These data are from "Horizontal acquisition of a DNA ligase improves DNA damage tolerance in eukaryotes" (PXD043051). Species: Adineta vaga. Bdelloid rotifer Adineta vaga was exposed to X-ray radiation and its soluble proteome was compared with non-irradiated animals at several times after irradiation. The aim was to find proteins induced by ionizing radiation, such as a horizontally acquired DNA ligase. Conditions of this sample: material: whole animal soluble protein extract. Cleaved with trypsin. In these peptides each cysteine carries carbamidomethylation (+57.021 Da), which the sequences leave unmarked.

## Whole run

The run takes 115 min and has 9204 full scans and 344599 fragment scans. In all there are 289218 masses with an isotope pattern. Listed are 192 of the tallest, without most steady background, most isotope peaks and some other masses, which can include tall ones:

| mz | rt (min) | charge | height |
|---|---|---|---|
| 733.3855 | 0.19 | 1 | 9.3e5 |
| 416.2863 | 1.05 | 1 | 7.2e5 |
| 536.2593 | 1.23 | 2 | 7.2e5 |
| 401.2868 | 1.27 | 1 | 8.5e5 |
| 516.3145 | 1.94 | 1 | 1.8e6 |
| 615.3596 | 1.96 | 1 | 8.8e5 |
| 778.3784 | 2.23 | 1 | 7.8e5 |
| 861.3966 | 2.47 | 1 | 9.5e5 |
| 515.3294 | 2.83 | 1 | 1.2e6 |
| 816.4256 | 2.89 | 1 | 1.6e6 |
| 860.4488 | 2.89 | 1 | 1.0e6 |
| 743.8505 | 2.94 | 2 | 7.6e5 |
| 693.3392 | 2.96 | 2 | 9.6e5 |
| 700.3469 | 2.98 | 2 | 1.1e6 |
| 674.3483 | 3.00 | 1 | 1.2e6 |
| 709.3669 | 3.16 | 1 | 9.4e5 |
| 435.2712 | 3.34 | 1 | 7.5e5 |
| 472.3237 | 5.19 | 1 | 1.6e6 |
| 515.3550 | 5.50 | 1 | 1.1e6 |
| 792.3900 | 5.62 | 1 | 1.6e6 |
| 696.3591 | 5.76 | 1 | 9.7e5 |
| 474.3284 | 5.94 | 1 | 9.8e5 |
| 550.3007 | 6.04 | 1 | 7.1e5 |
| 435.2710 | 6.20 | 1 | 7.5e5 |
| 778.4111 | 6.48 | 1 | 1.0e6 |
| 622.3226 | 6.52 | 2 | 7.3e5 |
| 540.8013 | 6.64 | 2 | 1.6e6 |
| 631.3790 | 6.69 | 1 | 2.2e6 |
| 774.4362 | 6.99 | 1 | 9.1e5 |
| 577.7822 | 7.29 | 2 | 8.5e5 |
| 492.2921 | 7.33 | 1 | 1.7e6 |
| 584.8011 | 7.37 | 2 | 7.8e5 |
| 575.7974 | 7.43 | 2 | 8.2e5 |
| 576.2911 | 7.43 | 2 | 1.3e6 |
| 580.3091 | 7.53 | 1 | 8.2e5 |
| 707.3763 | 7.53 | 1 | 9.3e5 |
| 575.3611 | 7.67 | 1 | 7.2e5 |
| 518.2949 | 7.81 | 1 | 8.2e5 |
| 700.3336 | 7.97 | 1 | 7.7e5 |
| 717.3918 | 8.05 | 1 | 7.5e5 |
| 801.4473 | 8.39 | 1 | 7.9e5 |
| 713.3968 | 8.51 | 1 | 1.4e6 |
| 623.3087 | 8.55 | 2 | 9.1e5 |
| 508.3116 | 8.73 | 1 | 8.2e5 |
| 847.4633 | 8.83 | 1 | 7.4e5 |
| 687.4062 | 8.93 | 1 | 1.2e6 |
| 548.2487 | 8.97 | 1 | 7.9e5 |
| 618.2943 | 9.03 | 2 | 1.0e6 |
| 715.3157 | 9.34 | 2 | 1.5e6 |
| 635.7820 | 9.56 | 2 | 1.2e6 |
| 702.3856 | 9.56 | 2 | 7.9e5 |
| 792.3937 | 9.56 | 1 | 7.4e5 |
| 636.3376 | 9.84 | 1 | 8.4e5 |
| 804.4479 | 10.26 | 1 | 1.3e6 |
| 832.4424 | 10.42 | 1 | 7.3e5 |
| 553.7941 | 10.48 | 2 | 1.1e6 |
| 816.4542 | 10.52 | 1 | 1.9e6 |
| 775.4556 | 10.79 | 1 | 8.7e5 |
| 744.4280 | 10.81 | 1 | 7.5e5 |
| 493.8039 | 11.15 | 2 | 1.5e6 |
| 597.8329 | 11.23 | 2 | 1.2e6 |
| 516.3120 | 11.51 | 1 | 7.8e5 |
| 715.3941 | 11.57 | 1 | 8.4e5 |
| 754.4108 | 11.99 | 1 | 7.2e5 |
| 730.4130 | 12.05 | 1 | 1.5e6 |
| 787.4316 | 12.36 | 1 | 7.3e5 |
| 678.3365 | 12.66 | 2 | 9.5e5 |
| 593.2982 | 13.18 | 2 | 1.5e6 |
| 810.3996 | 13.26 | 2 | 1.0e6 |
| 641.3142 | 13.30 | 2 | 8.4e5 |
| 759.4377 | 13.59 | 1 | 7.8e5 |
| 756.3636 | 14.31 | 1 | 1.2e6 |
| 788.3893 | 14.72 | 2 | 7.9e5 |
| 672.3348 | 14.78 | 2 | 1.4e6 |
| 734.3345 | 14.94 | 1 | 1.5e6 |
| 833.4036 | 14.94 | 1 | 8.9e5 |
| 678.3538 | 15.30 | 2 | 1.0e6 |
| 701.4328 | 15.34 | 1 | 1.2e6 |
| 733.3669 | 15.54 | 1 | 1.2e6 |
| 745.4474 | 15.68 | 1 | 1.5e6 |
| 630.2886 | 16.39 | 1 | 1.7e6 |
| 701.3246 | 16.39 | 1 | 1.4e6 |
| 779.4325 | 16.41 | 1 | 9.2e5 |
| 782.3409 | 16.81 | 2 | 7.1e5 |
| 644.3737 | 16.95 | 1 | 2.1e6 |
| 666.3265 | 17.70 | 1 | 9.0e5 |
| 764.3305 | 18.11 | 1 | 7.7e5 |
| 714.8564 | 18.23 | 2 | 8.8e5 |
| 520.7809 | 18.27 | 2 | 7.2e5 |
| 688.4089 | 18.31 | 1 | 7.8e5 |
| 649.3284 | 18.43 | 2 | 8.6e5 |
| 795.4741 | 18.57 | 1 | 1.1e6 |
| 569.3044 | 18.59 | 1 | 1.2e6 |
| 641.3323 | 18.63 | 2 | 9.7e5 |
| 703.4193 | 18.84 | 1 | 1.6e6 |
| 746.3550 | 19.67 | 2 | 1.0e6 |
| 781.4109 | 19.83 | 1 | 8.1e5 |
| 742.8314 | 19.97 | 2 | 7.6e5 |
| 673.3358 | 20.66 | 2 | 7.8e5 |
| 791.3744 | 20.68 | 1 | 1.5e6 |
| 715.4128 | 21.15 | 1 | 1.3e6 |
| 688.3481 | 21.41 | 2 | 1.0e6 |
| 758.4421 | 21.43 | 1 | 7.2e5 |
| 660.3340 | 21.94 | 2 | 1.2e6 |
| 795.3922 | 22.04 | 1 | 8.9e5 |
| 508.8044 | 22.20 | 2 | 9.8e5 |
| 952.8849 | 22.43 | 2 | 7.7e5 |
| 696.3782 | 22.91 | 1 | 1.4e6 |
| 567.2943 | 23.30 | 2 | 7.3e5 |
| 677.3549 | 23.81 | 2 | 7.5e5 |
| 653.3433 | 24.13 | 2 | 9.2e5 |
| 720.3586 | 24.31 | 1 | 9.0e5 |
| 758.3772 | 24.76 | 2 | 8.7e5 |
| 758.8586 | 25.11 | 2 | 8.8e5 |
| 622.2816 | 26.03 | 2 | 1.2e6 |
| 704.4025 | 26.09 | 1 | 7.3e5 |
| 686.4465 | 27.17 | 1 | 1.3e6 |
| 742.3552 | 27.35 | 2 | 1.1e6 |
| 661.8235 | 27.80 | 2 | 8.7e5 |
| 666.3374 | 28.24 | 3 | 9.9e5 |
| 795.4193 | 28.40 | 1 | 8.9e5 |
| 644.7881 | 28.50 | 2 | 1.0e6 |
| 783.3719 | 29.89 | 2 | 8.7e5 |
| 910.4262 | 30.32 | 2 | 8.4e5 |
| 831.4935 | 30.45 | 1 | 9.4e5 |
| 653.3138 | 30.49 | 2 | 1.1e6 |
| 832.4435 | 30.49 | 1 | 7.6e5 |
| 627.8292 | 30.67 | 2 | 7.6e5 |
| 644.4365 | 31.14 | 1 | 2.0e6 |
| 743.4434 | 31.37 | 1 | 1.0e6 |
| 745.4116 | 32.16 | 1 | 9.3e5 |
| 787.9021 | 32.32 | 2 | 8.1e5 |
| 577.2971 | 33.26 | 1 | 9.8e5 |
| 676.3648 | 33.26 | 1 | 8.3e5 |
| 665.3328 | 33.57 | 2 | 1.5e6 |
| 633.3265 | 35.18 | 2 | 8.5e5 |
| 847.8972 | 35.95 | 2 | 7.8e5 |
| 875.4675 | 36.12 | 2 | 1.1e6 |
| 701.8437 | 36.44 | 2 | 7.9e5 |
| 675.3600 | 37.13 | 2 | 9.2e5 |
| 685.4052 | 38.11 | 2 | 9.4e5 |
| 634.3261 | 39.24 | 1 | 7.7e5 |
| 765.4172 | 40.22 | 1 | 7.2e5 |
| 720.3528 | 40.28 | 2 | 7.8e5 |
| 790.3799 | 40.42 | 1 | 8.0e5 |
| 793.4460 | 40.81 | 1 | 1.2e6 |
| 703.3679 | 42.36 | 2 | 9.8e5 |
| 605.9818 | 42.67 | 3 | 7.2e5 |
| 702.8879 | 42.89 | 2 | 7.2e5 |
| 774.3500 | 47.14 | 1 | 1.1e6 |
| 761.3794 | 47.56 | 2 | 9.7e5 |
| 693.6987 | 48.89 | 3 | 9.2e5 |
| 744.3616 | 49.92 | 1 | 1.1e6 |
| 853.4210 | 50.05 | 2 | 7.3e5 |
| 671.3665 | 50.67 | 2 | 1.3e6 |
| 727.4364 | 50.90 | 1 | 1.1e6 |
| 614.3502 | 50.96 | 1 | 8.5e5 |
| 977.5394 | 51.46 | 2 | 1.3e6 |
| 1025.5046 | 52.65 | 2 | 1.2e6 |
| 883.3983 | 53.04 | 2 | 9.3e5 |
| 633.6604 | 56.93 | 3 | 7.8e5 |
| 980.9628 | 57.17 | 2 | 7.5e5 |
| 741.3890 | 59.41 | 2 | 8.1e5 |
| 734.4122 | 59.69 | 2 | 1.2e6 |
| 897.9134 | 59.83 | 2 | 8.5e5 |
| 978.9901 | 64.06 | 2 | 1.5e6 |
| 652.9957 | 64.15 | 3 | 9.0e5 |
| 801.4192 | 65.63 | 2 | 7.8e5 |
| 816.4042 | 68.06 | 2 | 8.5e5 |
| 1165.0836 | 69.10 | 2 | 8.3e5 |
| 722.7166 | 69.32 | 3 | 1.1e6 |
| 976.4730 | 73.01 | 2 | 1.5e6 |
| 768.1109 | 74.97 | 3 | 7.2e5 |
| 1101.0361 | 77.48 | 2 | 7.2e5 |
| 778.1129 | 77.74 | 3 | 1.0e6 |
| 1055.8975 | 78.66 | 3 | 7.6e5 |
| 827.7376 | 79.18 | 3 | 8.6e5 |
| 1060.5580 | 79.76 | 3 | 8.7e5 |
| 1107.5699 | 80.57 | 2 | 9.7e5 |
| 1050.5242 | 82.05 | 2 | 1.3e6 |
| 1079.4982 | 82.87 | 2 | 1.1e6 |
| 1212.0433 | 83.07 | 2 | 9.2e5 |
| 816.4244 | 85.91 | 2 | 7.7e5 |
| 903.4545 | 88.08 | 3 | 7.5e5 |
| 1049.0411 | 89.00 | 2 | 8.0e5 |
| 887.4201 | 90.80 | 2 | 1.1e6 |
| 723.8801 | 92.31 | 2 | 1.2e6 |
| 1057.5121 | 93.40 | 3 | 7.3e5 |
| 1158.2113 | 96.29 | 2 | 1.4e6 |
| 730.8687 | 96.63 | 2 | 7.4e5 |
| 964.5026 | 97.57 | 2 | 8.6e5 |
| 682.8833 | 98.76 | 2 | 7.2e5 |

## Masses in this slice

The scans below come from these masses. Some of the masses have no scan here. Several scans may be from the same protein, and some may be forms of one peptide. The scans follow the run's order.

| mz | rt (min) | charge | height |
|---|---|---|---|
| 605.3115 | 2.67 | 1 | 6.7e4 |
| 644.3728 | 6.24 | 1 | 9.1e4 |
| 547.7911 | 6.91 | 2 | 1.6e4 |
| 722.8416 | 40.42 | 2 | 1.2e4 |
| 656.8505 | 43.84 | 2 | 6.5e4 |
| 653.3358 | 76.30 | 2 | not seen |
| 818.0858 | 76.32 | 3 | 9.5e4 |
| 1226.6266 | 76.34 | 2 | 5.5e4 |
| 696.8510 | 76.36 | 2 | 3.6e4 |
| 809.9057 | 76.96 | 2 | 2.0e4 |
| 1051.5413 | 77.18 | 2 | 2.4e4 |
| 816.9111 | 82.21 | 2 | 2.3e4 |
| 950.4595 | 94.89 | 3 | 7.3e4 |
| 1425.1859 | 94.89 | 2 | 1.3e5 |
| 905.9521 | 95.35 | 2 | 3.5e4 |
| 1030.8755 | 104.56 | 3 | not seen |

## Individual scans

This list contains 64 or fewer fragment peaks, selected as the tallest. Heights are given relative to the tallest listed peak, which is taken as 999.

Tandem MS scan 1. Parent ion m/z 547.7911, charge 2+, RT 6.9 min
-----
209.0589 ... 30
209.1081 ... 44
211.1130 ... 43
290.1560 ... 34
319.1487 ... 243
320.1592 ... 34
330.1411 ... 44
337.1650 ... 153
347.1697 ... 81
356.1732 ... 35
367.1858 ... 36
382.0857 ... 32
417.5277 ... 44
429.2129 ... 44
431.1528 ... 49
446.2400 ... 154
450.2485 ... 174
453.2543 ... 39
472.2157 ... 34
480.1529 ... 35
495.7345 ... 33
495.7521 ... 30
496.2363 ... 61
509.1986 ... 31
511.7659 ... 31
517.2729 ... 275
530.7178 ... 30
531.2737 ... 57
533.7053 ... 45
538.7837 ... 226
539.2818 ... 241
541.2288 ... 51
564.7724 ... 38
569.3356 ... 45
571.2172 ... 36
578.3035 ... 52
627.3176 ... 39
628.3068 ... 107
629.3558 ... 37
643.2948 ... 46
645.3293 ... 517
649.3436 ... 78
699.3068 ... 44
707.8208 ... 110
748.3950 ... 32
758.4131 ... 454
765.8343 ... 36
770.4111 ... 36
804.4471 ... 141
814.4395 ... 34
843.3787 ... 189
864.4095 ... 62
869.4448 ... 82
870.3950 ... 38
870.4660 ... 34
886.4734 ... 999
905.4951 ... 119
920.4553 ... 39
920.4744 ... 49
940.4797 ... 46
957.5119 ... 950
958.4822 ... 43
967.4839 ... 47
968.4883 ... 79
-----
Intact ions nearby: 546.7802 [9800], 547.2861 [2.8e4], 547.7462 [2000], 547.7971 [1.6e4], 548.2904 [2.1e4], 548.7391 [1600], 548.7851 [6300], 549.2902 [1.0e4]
Fragment matches: [(347.17, "y3 +GDR"), (446.24, "y4 +V"), (517.27, "y5 +A"), (645.33, "y6 +Q"), (758.41, "y7 +I"), (886.47, "y8 +Q"), (957.51, "y9 +A"), (337.17, "b3 +HAQ"), (450.25, "b4 +I"), (578.30, "b5 +Q"), (649.34, "b6 +A"), (920.46, "b9 +VGD"), (330.14, "y3-NH3"), (429.21, "y4-NH3"), (627.32, "y6-H2O"), (628.31, "y6-NH3"), (869.44, "y8-NH3"), (940.48, "y9-NH3"), (319.15, "b3-H2O"), (538.78, "p-H2O++"), (539.28, "p-NH3++")]
Leading candidate: HAQIQAVGDR
Probability: 99%
Source protein: Clathrin heavy chain (IZO911_LOCUS37828, A0A818KBX3, Adineta steineri)

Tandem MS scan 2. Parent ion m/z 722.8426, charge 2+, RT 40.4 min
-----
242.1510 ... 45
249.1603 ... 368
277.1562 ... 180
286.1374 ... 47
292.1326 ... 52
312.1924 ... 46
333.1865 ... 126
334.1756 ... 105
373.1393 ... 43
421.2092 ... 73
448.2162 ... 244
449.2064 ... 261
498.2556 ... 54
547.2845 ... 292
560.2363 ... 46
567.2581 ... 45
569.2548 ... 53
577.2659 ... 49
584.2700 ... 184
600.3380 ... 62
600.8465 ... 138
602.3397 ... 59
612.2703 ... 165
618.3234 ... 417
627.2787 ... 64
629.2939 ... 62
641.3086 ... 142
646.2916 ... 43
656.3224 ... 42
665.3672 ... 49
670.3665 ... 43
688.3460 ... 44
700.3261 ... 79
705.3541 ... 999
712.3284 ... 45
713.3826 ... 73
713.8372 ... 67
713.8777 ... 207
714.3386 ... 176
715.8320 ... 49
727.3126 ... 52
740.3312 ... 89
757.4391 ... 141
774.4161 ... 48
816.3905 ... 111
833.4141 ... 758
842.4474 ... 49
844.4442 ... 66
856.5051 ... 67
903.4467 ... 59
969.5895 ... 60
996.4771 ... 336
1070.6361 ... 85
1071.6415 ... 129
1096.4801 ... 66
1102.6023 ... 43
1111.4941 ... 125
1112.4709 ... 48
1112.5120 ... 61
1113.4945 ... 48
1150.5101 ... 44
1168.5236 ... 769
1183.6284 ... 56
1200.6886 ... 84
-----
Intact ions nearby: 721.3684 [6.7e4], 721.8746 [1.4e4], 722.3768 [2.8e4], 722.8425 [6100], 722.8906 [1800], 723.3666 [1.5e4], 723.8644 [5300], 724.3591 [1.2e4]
Fragment matches: [(333.19, "y3 +SAR"), (448.22, "y4 +D"), (547.28, "y5 +V"), (618.32, "y6 +A"), (705.35, "y7 +S"), (833.41, "y8 +Q"), (996.48, "y9 +Y"), (1111.49, "y10 +D"), (1168.52, "y11 +G"), (641.31, "y12++ +L"), (277.16, "b2 +YL"), (334.18, "b3 +G"), (449.21, "b4 +D"), (612.27, "b5 +Y"), (740.33, "b6 +Q"), (816.39, "y8-NH3"), (1150.51, "y11-H2O"), (249.16, "a2"), (421.21, "a4"), (584.27, "a5"), (712.33, "a6"), (713.84, "p-H2O++"), (714.34, "p-NH3++"), (292.13, "internal YQ")]
Leading candidate: YLGDYQSAVDSAR
Probability: 99%
Source protein: Clathrin heavy chain (IZO911_LOCUS37828, A0A818KBX3, Adineta steineri)

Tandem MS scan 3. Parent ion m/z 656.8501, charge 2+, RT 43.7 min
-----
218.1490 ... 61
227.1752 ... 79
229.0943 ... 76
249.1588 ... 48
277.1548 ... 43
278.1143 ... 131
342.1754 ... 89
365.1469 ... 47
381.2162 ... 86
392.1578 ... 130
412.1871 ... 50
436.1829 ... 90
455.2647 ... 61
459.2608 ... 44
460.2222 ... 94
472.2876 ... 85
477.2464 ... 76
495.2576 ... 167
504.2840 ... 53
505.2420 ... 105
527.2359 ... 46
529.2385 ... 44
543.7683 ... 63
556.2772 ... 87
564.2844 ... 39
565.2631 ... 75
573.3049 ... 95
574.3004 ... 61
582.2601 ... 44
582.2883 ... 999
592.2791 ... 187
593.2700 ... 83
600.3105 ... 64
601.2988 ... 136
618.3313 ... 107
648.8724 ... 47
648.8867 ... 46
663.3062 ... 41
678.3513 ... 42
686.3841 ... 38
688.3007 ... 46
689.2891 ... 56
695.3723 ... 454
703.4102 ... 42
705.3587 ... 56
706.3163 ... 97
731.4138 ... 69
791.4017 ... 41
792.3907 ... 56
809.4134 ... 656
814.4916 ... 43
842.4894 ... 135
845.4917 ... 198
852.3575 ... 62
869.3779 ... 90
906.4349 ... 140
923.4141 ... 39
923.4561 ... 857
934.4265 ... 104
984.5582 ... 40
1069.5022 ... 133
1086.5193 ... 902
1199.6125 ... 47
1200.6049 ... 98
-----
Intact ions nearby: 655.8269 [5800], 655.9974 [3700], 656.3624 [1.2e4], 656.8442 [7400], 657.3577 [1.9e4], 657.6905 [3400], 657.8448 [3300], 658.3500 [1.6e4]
Fragment matches: [(218.15, "y2 +AK"), (381.22, "y3 +Y"), (495.26, "y4 +N"), (582.29, "y5 +S"), (695.37, "y6 +I"), (809.41, "y7 +N"), (923.46, "y8 +N"), (1086.52, "y9 +Y"), (543.77, "y9++"), (1199.61, "y10 +L"), (600.31, "y10++"), (227.18, "b2 +LL"), (504.28, "b4 +YN"), (618.33, "b5 +N"), (731.41, "b6 +I"), (477.25, "y4-H2O"), (564.28, "y5-H2O"), (565.26, "y5-NH3"), (678.35, "y6-NH3"), (791.40, "y7-H2O"), (792.39, "y7-NH3"), (906.43, "y8-NH3"), (1069.50, "y9-NH3"), (601.30, "b5-NH3"), (229.09, "internal NN"), (249.16, "internal LY-CO"), (277.15, "internal LY"), (278.11, "internal YN"), (342.18, "internal NNI"), (365.15, "internal SNY"), (392.16, "internal YNN"), (436.18, "internal SNYA"), (505.24, "internal LYNN")]
Leading candidate: LLYNNISNYAK
Probability: 50%
Other candidates: ILYNNISNYAK (prob. 50%)
Source protein: Clathrin heavy chain (IZO911_LOCUS37828, A0A818KBX3, Adineta steineri)

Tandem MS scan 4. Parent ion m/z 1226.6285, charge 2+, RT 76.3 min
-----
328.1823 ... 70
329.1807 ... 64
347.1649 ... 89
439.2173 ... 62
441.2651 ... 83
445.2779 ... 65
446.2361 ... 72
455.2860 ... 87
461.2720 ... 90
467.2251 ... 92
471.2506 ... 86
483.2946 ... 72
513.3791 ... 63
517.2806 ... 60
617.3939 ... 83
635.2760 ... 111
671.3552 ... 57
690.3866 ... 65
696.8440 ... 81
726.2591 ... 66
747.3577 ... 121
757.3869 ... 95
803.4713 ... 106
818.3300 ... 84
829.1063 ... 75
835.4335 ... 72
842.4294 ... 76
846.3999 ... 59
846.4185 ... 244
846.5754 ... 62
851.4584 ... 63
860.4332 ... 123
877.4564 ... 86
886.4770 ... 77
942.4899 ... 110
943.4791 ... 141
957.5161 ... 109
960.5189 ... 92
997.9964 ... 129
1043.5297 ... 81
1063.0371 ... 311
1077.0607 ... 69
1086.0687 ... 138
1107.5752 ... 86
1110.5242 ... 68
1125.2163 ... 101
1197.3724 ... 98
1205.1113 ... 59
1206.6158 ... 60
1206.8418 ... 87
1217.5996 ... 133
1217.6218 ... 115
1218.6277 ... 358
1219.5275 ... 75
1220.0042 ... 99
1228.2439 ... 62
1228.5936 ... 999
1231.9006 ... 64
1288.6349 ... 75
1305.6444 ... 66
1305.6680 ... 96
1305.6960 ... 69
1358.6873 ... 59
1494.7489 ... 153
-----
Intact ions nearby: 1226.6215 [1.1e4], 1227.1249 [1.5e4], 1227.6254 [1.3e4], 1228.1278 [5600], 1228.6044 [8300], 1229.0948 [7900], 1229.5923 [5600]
Relative to scan 1, the neutral mass is about 1357.67 Da heavier. Shared peaks include that scan's y3, y4, y5, y8 and y9.
Fragment matches: [(347.16, "y3 +GDR"), (446.24, "y4 +V"), (517.28, "y5 +A"), (886.48, "y8 +QIQ"), (957.52, "y9 +A"), (1305.67, "y12 +PNH"), (696.84, "y13++ +S"), (877.46, "y16++ +FIT"), (1063.04, "y19++ +LEE"), (328.18, "b3 +LVD"), (441.27, "b4 +L"), (846.42, "b7 +EEF"), (1358.69, "b12"), (1288.63, "y12-NH3"), (998.00, "y18-NH3++"), (1217.62, "p-H2O++")]
Leading candidate: LVDLEEFITSPNHAQIQAVGDR
Probability: 99%
Source protein: Clathrin heavy chain (IZO911_LOCUS37828, A0A818KBX3, Adineta steineri)

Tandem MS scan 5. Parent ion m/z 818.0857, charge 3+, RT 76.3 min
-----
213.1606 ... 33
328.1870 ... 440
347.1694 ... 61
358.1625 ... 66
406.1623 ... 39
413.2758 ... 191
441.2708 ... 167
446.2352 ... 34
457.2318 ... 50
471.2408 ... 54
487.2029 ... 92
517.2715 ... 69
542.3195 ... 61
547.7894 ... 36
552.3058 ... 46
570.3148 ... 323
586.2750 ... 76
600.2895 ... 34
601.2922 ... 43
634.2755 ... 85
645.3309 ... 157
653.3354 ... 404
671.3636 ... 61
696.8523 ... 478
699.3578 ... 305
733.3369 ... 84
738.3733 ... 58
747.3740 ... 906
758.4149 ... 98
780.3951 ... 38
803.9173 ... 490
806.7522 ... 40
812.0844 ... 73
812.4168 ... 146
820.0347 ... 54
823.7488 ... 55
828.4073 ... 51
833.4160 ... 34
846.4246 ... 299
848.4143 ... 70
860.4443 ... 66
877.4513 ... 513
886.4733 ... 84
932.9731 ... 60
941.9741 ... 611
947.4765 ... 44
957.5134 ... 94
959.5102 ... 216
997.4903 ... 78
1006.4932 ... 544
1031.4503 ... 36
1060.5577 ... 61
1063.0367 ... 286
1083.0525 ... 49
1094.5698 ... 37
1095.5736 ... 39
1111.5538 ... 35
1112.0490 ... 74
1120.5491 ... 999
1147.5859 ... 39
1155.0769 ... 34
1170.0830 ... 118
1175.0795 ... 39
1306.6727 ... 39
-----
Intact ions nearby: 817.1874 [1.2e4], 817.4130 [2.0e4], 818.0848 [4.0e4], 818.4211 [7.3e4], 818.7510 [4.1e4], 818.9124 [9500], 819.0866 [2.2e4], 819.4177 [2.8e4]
The same neutral mass as scan 4, in a different charge state and at about the same time. Recurring here: scan 4's y3, y4, y5, y8, y9, y13++, y16++ and y19++.
Fragment matches: [(347.17, "y3 +GDR"), (446.24, "y4 +V"), (517.27, "y5 +A"), (645.33, "y6 +Q"), (758.41, "y7 +I"), (886.47, "y8 +Q"), (957.51, "y9 +A"), (1094.57, "y10 +H"), (547.79, "y10++"), (653.34, "y12++ +PN"), (696.85, "y13++ +S"), (747.37, "y14++ +T"), (803.92, "y15++ +I"), (877.45, "y16++ +F"), (941.97, "y17++ +E"), (1006.49, "y18++ +E"), (1063.04, "y19++ +L"), (1120.55, "y20++ +D"), (1170.08, "y21++ +V"), (780.40, "y21+++"), (213.16, "b2 +LV"), (328.19, "b3 +D"), (441.27, "b4 +L"), (570.31, "b5 +E"), (699.36, "b6 +E"), (846.42, "b7 +F"), (959.51, "b8 +I"), (1060.56, "b9 +T"), (1147.59, "b10 +S"), (738.37, "y14-H2O++"), (932.97, "y17-H2O++"), (997.49, "y18-H2O++"), (1111.55, "y20-H2O++"), (552.31, "b5-H2O"), (828.41, "b7-H2O"), (413.28, "a4"), (542.32, "a5"), (671.36, "a6"), (812.08, "p-H2O+++"), (812.42, "p-NH3+++"), (358.16, "internal DLE"), (406.16, "internal EEF"), (457.23, "internal VDLE"), (487.20, "internal DLEE"), (1095.57, "y10 13C"), (1112.05, "y20-H2O++ 13C")]
Leading candidate: LVDLEEFITSPNHAQIQAVGDR
Probability: 99%
Source protein: Clathrin heavy chain (IZO911_LOCUS37828, A0A818KBX3, Adineta steineri)

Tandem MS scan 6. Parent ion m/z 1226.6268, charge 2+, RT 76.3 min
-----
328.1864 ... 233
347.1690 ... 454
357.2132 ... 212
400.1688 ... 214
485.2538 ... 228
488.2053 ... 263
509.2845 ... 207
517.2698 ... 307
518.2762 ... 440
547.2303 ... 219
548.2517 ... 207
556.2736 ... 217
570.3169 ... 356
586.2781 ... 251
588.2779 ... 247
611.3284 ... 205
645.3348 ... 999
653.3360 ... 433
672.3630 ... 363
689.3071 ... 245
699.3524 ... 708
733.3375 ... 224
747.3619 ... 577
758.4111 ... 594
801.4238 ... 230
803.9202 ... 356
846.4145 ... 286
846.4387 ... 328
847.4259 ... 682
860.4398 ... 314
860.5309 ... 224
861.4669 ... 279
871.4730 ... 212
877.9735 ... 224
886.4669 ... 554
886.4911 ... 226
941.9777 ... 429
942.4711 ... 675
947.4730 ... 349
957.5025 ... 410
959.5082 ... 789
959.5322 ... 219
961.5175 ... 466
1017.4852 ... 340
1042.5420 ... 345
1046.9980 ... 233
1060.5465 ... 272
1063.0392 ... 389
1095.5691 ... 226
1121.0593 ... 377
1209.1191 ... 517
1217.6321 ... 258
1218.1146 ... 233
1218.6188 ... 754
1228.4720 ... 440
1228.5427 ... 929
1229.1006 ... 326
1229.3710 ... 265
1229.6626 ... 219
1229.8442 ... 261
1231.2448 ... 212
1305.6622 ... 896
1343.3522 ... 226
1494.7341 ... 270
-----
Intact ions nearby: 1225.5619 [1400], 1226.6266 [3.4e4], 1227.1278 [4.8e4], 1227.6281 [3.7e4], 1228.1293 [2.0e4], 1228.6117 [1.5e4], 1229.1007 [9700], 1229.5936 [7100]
Same precursor as scan 4 and at about the same time. The peaks in common include scan 4's b3, b7, y3, y5, y8, y9, y12 and y19++.
Fragment matches: [(347.17, "y3 +GDR"), (517.27, "y5 +AV"), (645.33, "y6 +Q"), (758.41, "y7 +I"), (886.47, "y8 +Q"), (957.50, "y9 +A"), (1305.66, "y12 +PNH"), (653.34, "y12++"), (747.36, "y14++ +TS"), (803.92, "y15++ +I"), (941.98, "y17++ +EF"), (1063.04, "y19++ +LE"), (328.19, "b3 +LVD"), (570.32, "b5 +LE"), (699.35, "b6 +E"), (846.41, "b7 +F"), (959.51, "b8 +I"), (1060.55, "b9 +T"), (1042.54, "b9-H2O"), (1217.63, "p-H2O++"), (1218.11, "p-NH3++"), (942.47, "y17++ 13C")]
Leading candidate: LVDLEEFITSPNHAQIQAVGDR
Probability: 99%
Source protein: Clathrin heavy chain (IZO911_LOCUS37828, A0A818KBX3, Adineta steineri)

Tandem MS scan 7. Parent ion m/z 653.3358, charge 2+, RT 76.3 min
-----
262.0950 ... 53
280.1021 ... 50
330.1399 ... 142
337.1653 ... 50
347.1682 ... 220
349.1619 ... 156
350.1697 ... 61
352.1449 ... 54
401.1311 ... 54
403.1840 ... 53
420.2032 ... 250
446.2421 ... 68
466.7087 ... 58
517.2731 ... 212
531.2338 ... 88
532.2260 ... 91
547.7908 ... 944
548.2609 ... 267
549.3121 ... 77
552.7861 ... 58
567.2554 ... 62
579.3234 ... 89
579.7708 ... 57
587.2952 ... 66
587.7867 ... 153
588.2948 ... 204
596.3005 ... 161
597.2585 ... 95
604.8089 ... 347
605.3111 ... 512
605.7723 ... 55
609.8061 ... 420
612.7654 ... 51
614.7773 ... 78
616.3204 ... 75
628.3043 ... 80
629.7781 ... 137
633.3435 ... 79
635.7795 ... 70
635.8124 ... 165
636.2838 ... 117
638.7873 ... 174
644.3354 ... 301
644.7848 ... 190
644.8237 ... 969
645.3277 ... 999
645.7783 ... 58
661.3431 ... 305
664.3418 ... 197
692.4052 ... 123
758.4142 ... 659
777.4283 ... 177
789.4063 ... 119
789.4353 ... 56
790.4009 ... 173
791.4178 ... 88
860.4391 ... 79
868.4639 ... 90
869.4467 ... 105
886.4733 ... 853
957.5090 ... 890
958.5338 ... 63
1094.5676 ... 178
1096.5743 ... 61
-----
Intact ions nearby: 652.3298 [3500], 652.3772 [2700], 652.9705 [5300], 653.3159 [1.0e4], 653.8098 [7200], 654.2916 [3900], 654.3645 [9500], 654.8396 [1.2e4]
Relative to scan 1, this peptide measures about 211.09 Da heavier. The peaks in common include that scan's y3, y4, y5, y6, y7, y8 and y9. Shifted by that mass: that scan's b3 to 548.26 (b5 here), b4 to 661.34 (b6 here), b5 to 789.41 (b7 here), b6 to 860.44 (b8 here).
Fragment matches: [(347.17, "y3 +GDR"), (446.24, "y4 +V"), (517.27, "y5 +A"), (645.33, "y6 +Q"), (758.41, "y7 +I"), (886.47, "y8 +Q"), (957.51, "y9 +A"), (1094.57, "y10 +H"), (547.79, "y10++"), (604.81, "y11++ +N"), (349.16, "b3 +PNH"), (420.20, "b4 +A"), (548.26, "b5 +Q"), (661.34, "b6 +I"), (789.41, "b7 +Q"), (860.44, "b8 +A"), (330.14, "y3-NH3"), (628.30, "y6-NH3"), (868.46, "y8-H2O"), (869.45, "y8-NH3"), (596.30, "y11-NH3++"), (531.23, "b5-NH3"), (633.34, "a6"), (644.34, "p-H2O++"), (644.82, "p-NH3++"), (337.17, "internal HAQ"), (605.31, "y11++ 13C")]
Leading candidate: PNHAQIQAVGDR
Probability: 99%
Source protein: Clathrin heavy chain (IZO911_LOCUS37828, A0A818KBX3, Adineta steineri)

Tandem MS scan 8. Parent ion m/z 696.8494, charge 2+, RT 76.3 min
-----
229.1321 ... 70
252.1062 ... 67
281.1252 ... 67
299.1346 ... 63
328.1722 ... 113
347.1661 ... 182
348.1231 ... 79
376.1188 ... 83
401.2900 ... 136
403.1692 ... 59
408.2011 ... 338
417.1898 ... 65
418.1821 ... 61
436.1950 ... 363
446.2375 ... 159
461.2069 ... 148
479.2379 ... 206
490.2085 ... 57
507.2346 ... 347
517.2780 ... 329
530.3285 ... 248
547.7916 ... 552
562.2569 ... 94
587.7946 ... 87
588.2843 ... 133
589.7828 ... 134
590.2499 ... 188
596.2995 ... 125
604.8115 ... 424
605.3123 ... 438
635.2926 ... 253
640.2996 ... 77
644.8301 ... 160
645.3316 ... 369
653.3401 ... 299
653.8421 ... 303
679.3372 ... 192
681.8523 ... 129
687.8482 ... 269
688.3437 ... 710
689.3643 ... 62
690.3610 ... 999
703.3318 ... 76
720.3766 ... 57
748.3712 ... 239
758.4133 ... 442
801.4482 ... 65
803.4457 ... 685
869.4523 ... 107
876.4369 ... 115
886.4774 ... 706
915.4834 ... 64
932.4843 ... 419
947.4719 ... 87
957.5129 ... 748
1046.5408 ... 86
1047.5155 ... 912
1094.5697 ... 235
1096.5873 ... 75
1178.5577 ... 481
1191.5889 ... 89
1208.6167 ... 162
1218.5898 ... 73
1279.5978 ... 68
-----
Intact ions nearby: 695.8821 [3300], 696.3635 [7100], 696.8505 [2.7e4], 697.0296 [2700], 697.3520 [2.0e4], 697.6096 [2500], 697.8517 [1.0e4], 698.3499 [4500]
Against scan 7, the neutral mass is about 87.03 Da heavier. Shared peaks include that scan's y5, y6, y7, y8, y9, y10, y10++ and y11++. Moved by the same mass: that scan's b3 to 436.20 (b4 here), b4 to 507.23 (b5 here), b5 to 635.29 (b6 here), b6 to 748.37 (b7 here), b7 to 876.44 (b8 here).
Fragment matches: [(347.17, "y3 +GDR"), (446.24, "y4 +V"), (517.28, "y5 +A"), (645.33, "y6 +Q"), (758.41, "y7 +I"), (886.48, "y8 +Q"), (957.51, "y9 +A"), (1094.57, "y10 +H"), (547.79, "y10++"), (1208.62, "y11 +N"), (604.81, "y11++"), (653.34, "y12++ +P"), (299.13, "b3 +SPN"), (436.20, "b4 +H"), (507.23, "b5 +A"), (635.29, "b6 +Q"), (748.37, "b7 +I"), (876.44, "b8 +Q"), (947.47, "b9 +A"), (1046.54, "b10 +V"), (1218.59, "b12 +GD"), (869.45, "y8-NH3"), (1191.59, "y11-NH3"), (596.30, "y11-NH3++"), (644.83, "y12-NH3++"), (281.13, "b3-H2O"), (418.18, "b4-H2O"), (490.21, "b5-NH3"), (408.20, "a4"), (479.24, "a5"), (720.38, "a7"), (687.85, "p-H2O++"), (688.34, "p-NH3++"), (605.31, "y11++ 13C"), (653.84, "y12++ 13C")]
Leading candidate: SPNHAQIQAVGDR
Probability: 99%
Source protein: Clathrin heavy chain (IZO911_LOCUS37828, A0A818KBX3, Adineta steineri)

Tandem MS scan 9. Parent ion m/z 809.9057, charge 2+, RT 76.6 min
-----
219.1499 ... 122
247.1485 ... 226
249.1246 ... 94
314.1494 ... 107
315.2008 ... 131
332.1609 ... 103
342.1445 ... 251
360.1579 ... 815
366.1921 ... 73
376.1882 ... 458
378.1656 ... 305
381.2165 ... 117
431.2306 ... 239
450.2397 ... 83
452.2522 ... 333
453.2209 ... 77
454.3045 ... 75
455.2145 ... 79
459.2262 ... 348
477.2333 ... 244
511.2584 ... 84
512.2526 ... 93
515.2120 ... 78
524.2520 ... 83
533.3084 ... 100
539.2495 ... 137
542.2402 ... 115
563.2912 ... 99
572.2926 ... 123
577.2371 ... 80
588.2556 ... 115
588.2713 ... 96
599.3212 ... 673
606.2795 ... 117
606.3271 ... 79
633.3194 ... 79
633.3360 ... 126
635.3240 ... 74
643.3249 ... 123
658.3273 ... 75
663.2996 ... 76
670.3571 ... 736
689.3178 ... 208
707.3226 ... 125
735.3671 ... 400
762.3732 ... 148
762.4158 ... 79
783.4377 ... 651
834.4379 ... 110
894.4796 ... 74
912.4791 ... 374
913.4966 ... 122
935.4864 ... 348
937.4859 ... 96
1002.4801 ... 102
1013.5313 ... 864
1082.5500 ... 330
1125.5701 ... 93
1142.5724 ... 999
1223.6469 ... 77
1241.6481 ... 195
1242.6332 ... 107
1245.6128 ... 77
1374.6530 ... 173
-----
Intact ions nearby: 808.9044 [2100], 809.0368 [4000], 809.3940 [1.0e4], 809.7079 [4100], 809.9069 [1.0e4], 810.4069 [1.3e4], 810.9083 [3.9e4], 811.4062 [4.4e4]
Fragment matches: [(381.22, "y3 +YAK"), (452.25, "y4 +A"), (599.32, "y5 +F"), (670.36, "y6 +A"), (783.44, "y7 +L"), (912.48, "y8 +E"), (1013.53, "y9 +T"), (1142.57, "y10 +E"), (1241.65, "y11 +V"), (378.17, "b3 +ETF"), (477.23, "b4 +V"), (606.28, "b5 +E"), (707.32, "b6 +T"), (894.48, "y8-H2O"), (1223.65, "y11-H2O"), (360.16, "b3-H2O"), (459.23, "b4-H2O"), (588.27, "b5-H2O"), (689.32, "b6-H2O"), (1002.48, "b9-H2O"), (249.12, "internal TF"), (376.19, "internal FVE")]
Leading candidate: ETFVETELAFAYAK
Probability: 99%
Source protein: Clathrin heavy chain (IZO911_LOCUS37828, A0A818KBX3, Adineta steineri)

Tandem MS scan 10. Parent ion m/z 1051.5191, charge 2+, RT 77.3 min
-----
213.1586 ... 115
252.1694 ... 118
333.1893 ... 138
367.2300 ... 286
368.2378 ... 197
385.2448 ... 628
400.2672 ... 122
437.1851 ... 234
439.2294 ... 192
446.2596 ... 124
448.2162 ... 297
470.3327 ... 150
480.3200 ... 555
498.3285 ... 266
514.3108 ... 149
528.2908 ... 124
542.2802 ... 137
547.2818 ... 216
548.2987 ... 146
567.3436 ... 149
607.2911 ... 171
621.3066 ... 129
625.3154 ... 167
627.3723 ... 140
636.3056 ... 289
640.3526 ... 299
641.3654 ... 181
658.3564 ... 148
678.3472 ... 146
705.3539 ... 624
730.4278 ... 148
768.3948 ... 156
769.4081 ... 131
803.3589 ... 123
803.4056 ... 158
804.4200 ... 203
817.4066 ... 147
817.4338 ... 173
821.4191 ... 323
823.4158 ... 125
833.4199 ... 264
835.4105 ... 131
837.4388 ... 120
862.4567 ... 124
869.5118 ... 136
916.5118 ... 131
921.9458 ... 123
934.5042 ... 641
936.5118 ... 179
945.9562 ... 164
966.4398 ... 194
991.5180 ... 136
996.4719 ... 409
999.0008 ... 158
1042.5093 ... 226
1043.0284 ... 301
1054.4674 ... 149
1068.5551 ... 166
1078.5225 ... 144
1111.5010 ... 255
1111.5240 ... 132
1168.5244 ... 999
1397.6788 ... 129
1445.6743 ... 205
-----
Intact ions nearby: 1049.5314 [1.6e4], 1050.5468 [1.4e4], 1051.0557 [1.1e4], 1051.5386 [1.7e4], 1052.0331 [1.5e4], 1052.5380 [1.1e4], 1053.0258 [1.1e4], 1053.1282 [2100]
Compared with scan 2, the neutral mass is about 657.35 Da heavier. The peaks in common include scan 2's y3, y4, y5, y7, y8, y9, y10 and y11. Shifted by that mass: scan 2's b2 to 934.50 (b8 here), b3 to 991.52 (b9 here), b6 to 1397.68 (b12 here).
Fragment matches: [(333.19, "y3 +SAR"), (448.22, "y4 +D"), (547.28, "y5 +V"), (705.35, "y7 +SA"), (833.42, "y8 +Q"), (996.47, "y9 +Y"), (1111.50, "y10 +D"), (1168.52, "y11 +G"), (385.24, "b4"), (498.33, "b5 +L"), (658.36, "b6 +C"), (821.42, "b7 +Y"), (934.50, "b8 +L"), (991.52, "b9 +G"), (1397.68, "b12 +DYQ"), (367.23, "b4-H2O"), (480.32, "b5-H2O"), (640.35, "b6-H2O"), (803.41, "b7-H2O"), (470.33, "a5"), (1042.51, "p-H2O++"), (437.19, "internal LCY")]
Leading candidate: LAVTLCYLGDYQSAVDSAR
Probability: 98%
Source protein: Clathrin heavy chain (IZO911_LOCUS37828, A0A818KBX3, Adineta steineri)

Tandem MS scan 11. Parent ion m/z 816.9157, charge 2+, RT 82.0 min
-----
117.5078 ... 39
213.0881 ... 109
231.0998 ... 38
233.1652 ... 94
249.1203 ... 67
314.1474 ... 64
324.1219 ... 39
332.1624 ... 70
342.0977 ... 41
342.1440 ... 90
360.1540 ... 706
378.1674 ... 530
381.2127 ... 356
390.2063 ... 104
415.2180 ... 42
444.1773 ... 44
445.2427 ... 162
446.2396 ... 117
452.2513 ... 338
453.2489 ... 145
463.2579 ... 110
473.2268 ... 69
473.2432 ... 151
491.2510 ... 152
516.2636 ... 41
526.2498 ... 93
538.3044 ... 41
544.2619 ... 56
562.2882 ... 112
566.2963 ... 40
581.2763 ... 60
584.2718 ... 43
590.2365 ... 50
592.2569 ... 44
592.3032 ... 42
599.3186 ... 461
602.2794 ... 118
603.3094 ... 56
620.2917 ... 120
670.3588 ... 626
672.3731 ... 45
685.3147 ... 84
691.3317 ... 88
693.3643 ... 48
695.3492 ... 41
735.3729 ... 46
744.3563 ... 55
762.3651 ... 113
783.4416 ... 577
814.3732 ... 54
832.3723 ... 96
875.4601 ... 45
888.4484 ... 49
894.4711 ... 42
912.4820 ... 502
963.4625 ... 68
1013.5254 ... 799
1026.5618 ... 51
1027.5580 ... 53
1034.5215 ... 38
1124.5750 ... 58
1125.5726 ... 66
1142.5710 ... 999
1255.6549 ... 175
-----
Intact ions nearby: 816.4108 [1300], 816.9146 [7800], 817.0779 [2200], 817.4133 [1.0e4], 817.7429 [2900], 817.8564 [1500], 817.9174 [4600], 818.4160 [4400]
Fragment matches: no ion series assigned
Leading candidate: no peptide assigned

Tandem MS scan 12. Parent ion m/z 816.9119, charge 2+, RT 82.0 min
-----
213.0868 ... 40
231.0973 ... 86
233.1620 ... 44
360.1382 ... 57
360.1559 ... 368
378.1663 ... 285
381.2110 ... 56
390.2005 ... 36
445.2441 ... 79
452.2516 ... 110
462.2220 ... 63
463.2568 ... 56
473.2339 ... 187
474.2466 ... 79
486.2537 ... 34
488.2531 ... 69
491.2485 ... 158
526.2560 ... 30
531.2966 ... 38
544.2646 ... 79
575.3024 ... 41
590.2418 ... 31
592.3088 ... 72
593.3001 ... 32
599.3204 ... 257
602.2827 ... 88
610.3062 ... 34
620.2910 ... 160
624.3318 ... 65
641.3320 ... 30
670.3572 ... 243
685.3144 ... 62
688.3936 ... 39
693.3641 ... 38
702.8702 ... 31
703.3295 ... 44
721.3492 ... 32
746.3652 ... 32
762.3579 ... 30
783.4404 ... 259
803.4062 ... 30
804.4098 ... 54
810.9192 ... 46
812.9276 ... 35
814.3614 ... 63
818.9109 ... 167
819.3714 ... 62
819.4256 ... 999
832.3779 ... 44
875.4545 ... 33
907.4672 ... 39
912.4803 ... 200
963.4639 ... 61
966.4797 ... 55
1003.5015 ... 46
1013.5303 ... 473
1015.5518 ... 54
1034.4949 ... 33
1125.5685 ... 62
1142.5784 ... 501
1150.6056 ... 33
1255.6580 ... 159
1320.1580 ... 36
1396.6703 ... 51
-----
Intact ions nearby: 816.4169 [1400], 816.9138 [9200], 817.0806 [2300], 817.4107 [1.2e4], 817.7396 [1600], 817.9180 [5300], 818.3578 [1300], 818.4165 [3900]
Fragment matches: no ion series assigned
Leading candidate: unassigned

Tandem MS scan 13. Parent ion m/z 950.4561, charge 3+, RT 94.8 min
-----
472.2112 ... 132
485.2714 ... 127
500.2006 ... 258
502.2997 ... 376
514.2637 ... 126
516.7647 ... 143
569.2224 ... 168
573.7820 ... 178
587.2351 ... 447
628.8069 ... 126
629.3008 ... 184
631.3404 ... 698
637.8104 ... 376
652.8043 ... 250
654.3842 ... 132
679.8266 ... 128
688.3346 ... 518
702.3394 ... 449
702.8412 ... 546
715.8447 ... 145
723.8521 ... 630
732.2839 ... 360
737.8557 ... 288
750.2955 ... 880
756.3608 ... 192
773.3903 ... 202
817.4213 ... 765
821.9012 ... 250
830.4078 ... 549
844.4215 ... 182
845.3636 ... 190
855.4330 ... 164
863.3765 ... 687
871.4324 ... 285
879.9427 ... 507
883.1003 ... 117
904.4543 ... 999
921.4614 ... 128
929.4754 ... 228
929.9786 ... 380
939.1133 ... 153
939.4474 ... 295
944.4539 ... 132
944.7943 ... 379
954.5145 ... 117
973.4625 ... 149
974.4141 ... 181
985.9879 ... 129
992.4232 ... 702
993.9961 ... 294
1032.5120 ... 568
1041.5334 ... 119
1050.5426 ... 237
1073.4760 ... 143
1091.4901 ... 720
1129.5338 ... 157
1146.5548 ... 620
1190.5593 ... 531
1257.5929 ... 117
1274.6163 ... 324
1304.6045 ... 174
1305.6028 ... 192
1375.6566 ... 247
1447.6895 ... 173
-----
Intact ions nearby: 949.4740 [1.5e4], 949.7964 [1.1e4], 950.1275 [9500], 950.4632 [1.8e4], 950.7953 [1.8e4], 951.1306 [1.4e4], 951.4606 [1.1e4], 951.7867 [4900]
Fragment matches: [(502.30, "y4"), (631.34, "y5 +E"), (817.42, "y6 +W"), (904.45, "y7 +S"), (1032.51, "y8 +Q"), (516.76, "y8++"), (1146.55, "y9 +N"), (573.78, "y9++"), (1274.62, "y10 +Q"), (637.81, "y10++"), (1375.66, "y11 +T"), (688.33, "y11++"), (723.85, "y12++ +A"), (773.39, "y13++ +V"), (830.41, "y14++ +N"), (879.94, "y15++ +V"), (929.48, "y16++ +V"), (994.00, "y17++ +E"), (1050.54, "y18++ +L"), (500.20, "b5"), (587.24, "b6 +S"), (750.30, "b7 +Y"), (863.38, "b8 +L"), (992.42, "b9 +E"), (1091.49, "b10 +V"), (1190.56, "b11 +V"), (1304.60, "b12 +N"), (485.27, "y4-NH3"), (1129.53, "y9-NH3"), (1257.59, "y10-NH3"), (628.81, "y10-H2O++"), (629.30, "y10-NH3++"), (679.83, "y11-NH3++"), (821.90, "y14-NH3++"), (871.43, "y15-NH3++"), (1041.53, "y18-H2O++"), (569.22, "b6-H2O"), (732.28, "b7-H2O"), (845.36, "b8-H2O"), (974.41, "b9-H2O"), (1073.48, "b10-H2O"), (944.45, "p-H2O+++"), (929.98, "y16++ 13C"), (944.79, "p-H2O+++ 13C"), (1305.60, "b12 13C")]
Leading candidate: ADDPTSYLEVVNVATQNQSWEDLVR
Probability: 99%
Source protein: Clathrin heavy chain (IZO911_LOCUS37828, A0A818KBX3, Adineta steineri)

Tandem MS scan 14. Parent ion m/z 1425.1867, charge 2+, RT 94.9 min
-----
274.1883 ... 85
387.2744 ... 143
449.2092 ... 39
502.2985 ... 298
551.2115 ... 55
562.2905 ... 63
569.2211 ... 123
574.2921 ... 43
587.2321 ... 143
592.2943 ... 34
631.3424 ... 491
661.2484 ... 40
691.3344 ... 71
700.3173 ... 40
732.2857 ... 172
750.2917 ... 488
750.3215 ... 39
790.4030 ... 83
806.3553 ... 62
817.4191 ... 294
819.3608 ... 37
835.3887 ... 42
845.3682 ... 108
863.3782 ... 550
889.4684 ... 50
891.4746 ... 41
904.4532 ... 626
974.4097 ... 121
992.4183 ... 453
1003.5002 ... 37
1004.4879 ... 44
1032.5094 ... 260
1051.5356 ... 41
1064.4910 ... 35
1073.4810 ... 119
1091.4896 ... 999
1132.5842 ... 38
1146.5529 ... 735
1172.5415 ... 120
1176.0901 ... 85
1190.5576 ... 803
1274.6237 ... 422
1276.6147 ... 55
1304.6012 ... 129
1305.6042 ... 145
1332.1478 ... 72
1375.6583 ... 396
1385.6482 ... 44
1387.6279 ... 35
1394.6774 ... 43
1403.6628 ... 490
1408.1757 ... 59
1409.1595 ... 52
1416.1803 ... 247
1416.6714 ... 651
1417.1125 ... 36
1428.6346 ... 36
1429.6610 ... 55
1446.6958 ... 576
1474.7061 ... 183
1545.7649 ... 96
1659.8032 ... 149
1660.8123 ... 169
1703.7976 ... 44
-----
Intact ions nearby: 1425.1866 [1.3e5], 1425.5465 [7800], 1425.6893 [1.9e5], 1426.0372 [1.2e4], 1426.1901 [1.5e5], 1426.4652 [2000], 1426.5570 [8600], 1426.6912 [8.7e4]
The same neutral mass as scan 13, at another charge and at about the same time. The peaks in common include that scan's y4, y5, y6, y7, y8, y9, y10 and y11.
Fragment matches: [(274.19, "y2 +VR"), (387.27, "y3 +L"), (502.30, "y4 +D"), (631.34, "y5 +E"), (817.42, "y6 +W"), (904.45, "y7 +S"), (1032.51, "y8 +Q"), (1146.55, "y9 +N"), (1274.62, "y10 +Q"), (1375.66, "y11 +T"), (1446.70, "y12 +A"), (1545.76, "y13 +V"), (1659.80, "y14 +N"), (1332.15, "y23++"), (587.23, "b6"), (750.29, "b7 +Y"), (863.38, "b8 +L"), (992.42, "b9 +E"), (1091.49, "b10 +V"), (1190.56, "b11 +V"), (1304.60, "b12 +N"), (1403.66, "b13 +V"), (1474.71, "b14 +A"), (1703.80, "b16 +TQ"), (1429.66, "y12-NH3"), (569.22, "b6-H2O"), (732.29, "b7-H2O"), (845.37, "b8-H2O"), (974.41, "b9-H2O"), (1073.48, "b10-H2O"), (1172.54, "b11-H2O"), (1385.65, "b13-H2O"), (835.39, "a8"), (1416.18, "p-H2O++"), (1416.67, "p-NH3++"), (562.29, "internal PTSYL"), (691.33, "internal PTSYLE"), (1305.60, "b12 13C"), (1660.81, "y14 13C")]
Leading candidate: ADDPTSYLEVVNVATQNQSWEDLVR
Probability: 99%
Source protein: Clathrin heavy chain (IZO911_LOCUS37828, A0A818KBX3, Adineta steineri)

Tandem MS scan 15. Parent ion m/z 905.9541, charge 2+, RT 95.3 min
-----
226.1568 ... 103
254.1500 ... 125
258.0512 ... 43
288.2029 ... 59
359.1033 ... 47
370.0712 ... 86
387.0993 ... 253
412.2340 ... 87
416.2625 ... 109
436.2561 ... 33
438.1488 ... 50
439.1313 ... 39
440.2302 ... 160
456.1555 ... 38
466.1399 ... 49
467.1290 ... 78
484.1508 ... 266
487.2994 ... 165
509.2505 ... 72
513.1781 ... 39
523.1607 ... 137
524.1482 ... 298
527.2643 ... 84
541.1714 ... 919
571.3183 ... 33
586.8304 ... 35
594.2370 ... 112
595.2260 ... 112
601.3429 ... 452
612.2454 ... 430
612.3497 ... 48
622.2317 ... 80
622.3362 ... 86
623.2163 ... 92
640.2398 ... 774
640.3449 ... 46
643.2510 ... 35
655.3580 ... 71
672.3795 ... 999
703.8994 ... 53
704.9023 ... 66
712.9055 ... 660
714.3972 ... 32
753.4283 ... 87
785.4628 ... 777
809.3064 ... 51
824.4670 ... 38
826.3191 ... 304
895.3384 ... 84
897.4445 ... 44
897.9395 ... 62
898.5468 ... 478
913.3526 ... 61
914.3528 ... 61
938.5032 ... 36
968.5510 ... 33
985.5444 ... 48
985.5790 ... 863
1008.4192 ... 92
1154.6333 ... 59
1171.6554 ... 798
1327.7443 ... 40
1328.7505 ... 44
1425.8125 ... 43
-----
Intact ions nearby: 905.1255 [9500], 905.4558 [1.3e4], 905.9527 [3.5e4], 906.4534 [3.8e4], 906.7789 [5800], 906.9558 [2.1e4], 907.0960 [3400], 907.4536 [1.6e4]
Fragment matches: [(288.20, "y2 +IR"), (416.26, "y3 +Q"), (487.30, "y4 +A"), (601.34, "y5 +N"), (672.38, "y6 +A"), (785.46, "y7 +L"), (898.55, "y8 +L"), (985.58, "y9 +S"), (1171.66, "y10 +W"), (1327.74, "y12 +GV"), (712.91, "y13++ +P"), (258.05, "b2 +CN(-17.03)"), (387.10, "b3 +E"), (484.15, "b4 +P"), (541.17, "b5 +G"), (640.24, "b6 +V"), (826.32, "b7 +W"), (913.35, "b8 +S"), (655.36, "y6-NH3"), (968.55, "y9-NH3"), (1154.63, "y10-NH3"), (703.90, "y13-H2O++"), (370.07, "b3-NH3"), (466.14, "b4-H2O"), (523.16, "b5-H2O"), (524.15, "b5-NH3"), (622.23, "b6-H2O"), (623.22, "b6-NH3"), (895.34, "b8-H2O"), (1008.42, "b9-H2O"), (359.10, "a3"), (456.16, "a4"), (513.18, "a5"), (612.25, "a6"), (897.44, "p-NH3++"), (254.15, "internal PGV"), (440.23, "internal PGVW"), (527.26, "internal PGVWS"), (640.34, "internal PGVWSL"), (897.94, "p-NH3++ 13C"), (914.35, "b8 13C"), (1328.75, "y12 13C")]
Leading candidate: CN(-17.03)EPGVWSLLANAQIR
Probability: 35%
Other candidates: CN(-17.03)EPGVWSILANAQIR (prob. 35%); none of these (prob. 30%)
Source protein: Clathrin heavy chain (IZO911_LOCUS37828, A0A818KBX3, Adineta steineri), if the peptide is right

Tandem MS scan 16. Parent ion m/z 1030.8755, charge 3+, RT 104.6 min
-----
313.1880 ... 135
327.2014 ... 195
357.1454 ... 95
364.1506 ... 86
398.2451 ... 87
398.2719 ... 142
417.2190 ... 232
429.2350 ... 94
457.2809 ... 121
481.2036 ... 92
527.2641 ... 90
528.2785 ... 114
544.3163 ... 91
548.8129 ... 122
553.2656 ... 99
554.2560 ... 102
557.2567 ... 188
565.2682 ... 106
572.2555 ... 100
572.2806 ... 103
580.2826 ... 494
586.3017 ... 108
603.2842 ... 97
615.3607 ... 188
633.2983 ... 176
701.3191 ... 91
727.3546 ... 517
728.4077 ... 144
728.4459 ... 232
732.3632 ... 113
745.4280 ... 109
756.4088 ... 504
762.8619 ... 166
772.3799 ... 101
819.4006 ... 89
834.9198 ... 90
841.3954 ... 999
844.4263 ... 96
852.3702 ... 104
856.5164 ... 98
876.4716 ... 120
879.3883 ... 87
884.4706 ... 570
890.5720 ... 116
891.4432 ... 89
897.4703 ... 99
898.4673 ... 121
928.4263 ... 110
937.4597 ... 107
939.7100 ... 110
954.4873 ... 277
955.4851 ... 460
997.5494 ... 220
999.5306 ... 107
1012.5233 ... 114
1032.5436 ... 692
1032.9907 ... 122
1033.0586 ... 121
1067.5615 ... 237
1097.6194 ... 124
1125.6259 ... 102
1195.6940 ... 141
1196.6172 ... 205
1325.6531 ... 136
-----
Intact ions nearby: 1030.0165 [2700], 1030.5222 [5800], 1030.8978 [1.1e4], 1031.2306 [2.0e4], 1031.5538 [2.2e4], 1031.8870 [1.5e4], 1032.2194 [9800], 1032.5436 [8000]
Fragment matches: [(417.22, "y3 +QNR"), (580.28, "y4 +Y"), (727.35, "y5 +F"), (841.40, "y6 +N"), (954.49, "y7 +I"), (1067.56, "y8 +L"), (1196.62, "y9 +E"), (1325.65, "y10 +E"), (313.19, "b3 +LAQ"), (586.30, "b5 +IC"), (756.41, "b7 +GI"), (884.47, "b8 +Q"), (997.55, "b9 +I"), (1195.69, "b11 +VV"), (937.46, "y7-NH3"), (327.20, "internal VVQ")]
Leading candidate: LAQICGIQIVVQAEELEELINFYQNR
Probability: 99%
Source protein: Clathrin heavy chain (IZO911_LOCUS37828, A0A818KBX3, Adineta steineri)

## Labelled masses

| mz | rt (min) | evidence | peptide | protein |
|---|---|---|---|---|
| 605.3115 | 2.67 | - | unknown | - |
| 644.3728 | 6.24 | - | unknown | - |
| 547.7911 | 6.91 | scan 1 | HAQIQAVGDR | Clathrin heavy chain (A0A818KBX3) |
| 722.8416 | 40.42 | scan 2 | YLGDYQSAVDSAR | Clathrin heavy chain (A0A818KBX3) |
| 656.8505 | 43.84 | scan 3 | LLYNNISNYAK (I or L uncertain) | Clathrin heavy chain (A0A818KBX3) |
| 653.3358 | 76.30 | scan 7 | PNHAQIQAVGDR | Clathrin heavy chain (A0A818KBX3) |
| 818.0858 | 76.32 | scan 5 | LVDLEEFITSPNHAQIQAVGDR | Clathrin heavy chain (A0A818KBX3) |
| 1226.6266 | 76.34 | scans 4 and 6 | LVDLEEFITSPNHAQIQAVGDR | Clathrin heavy chain (A0A818KBX3) |
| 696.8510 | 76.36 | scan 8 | SPNHAQIQAVGDR | Clathrin heavy chain (A0A818KBX3) |
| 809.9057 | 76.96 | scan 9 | ETFVETELAFAYAK | Clathrin heavy chain (A0A818KBX3) |
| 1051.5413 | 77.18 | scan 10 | LAVTLCYLGDYQSAVDSAR | Clathrin heavy chain (A0A818KBX3) |
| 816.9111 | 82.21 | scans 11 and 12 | unknown | - |
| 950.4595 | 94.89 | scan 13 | ADDPTSYLEVVNVATQNQSWEDLVR | Clathrin heavy chain (A0A818KBX3) |
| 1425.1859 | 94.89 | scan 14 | ADDPTSYLEVVNVATQNQSWEDLVR | Clathrin heavy chain (A0A818KBX3) |
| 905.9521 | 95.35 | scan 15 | CN(-17.03)EPGVWSLLANAQIR (only a guess) | Clathrin heavy chain (A0A818KBX3), if the peptide is right |
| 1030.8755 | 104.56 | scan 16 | LAQICGIQIVVQAEELEELINFYQNR | Clathrin heavy chain (A0A818KBX3) |

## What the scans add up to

- Scans 1, 2, 3, 4, 5, 6, 7, 8, 9, 10, 13, 14 and 16: 10 peptides of Clathrin heavy chain (IZO911_LOCUS37828, A0A818KBX3, Adineta steineri). These scans cover residues 1131-1155, 1166-1179, 1183-1204, 1216-1245 and 1268-1293 of its 1672 residues. Scan 15 may belong here too.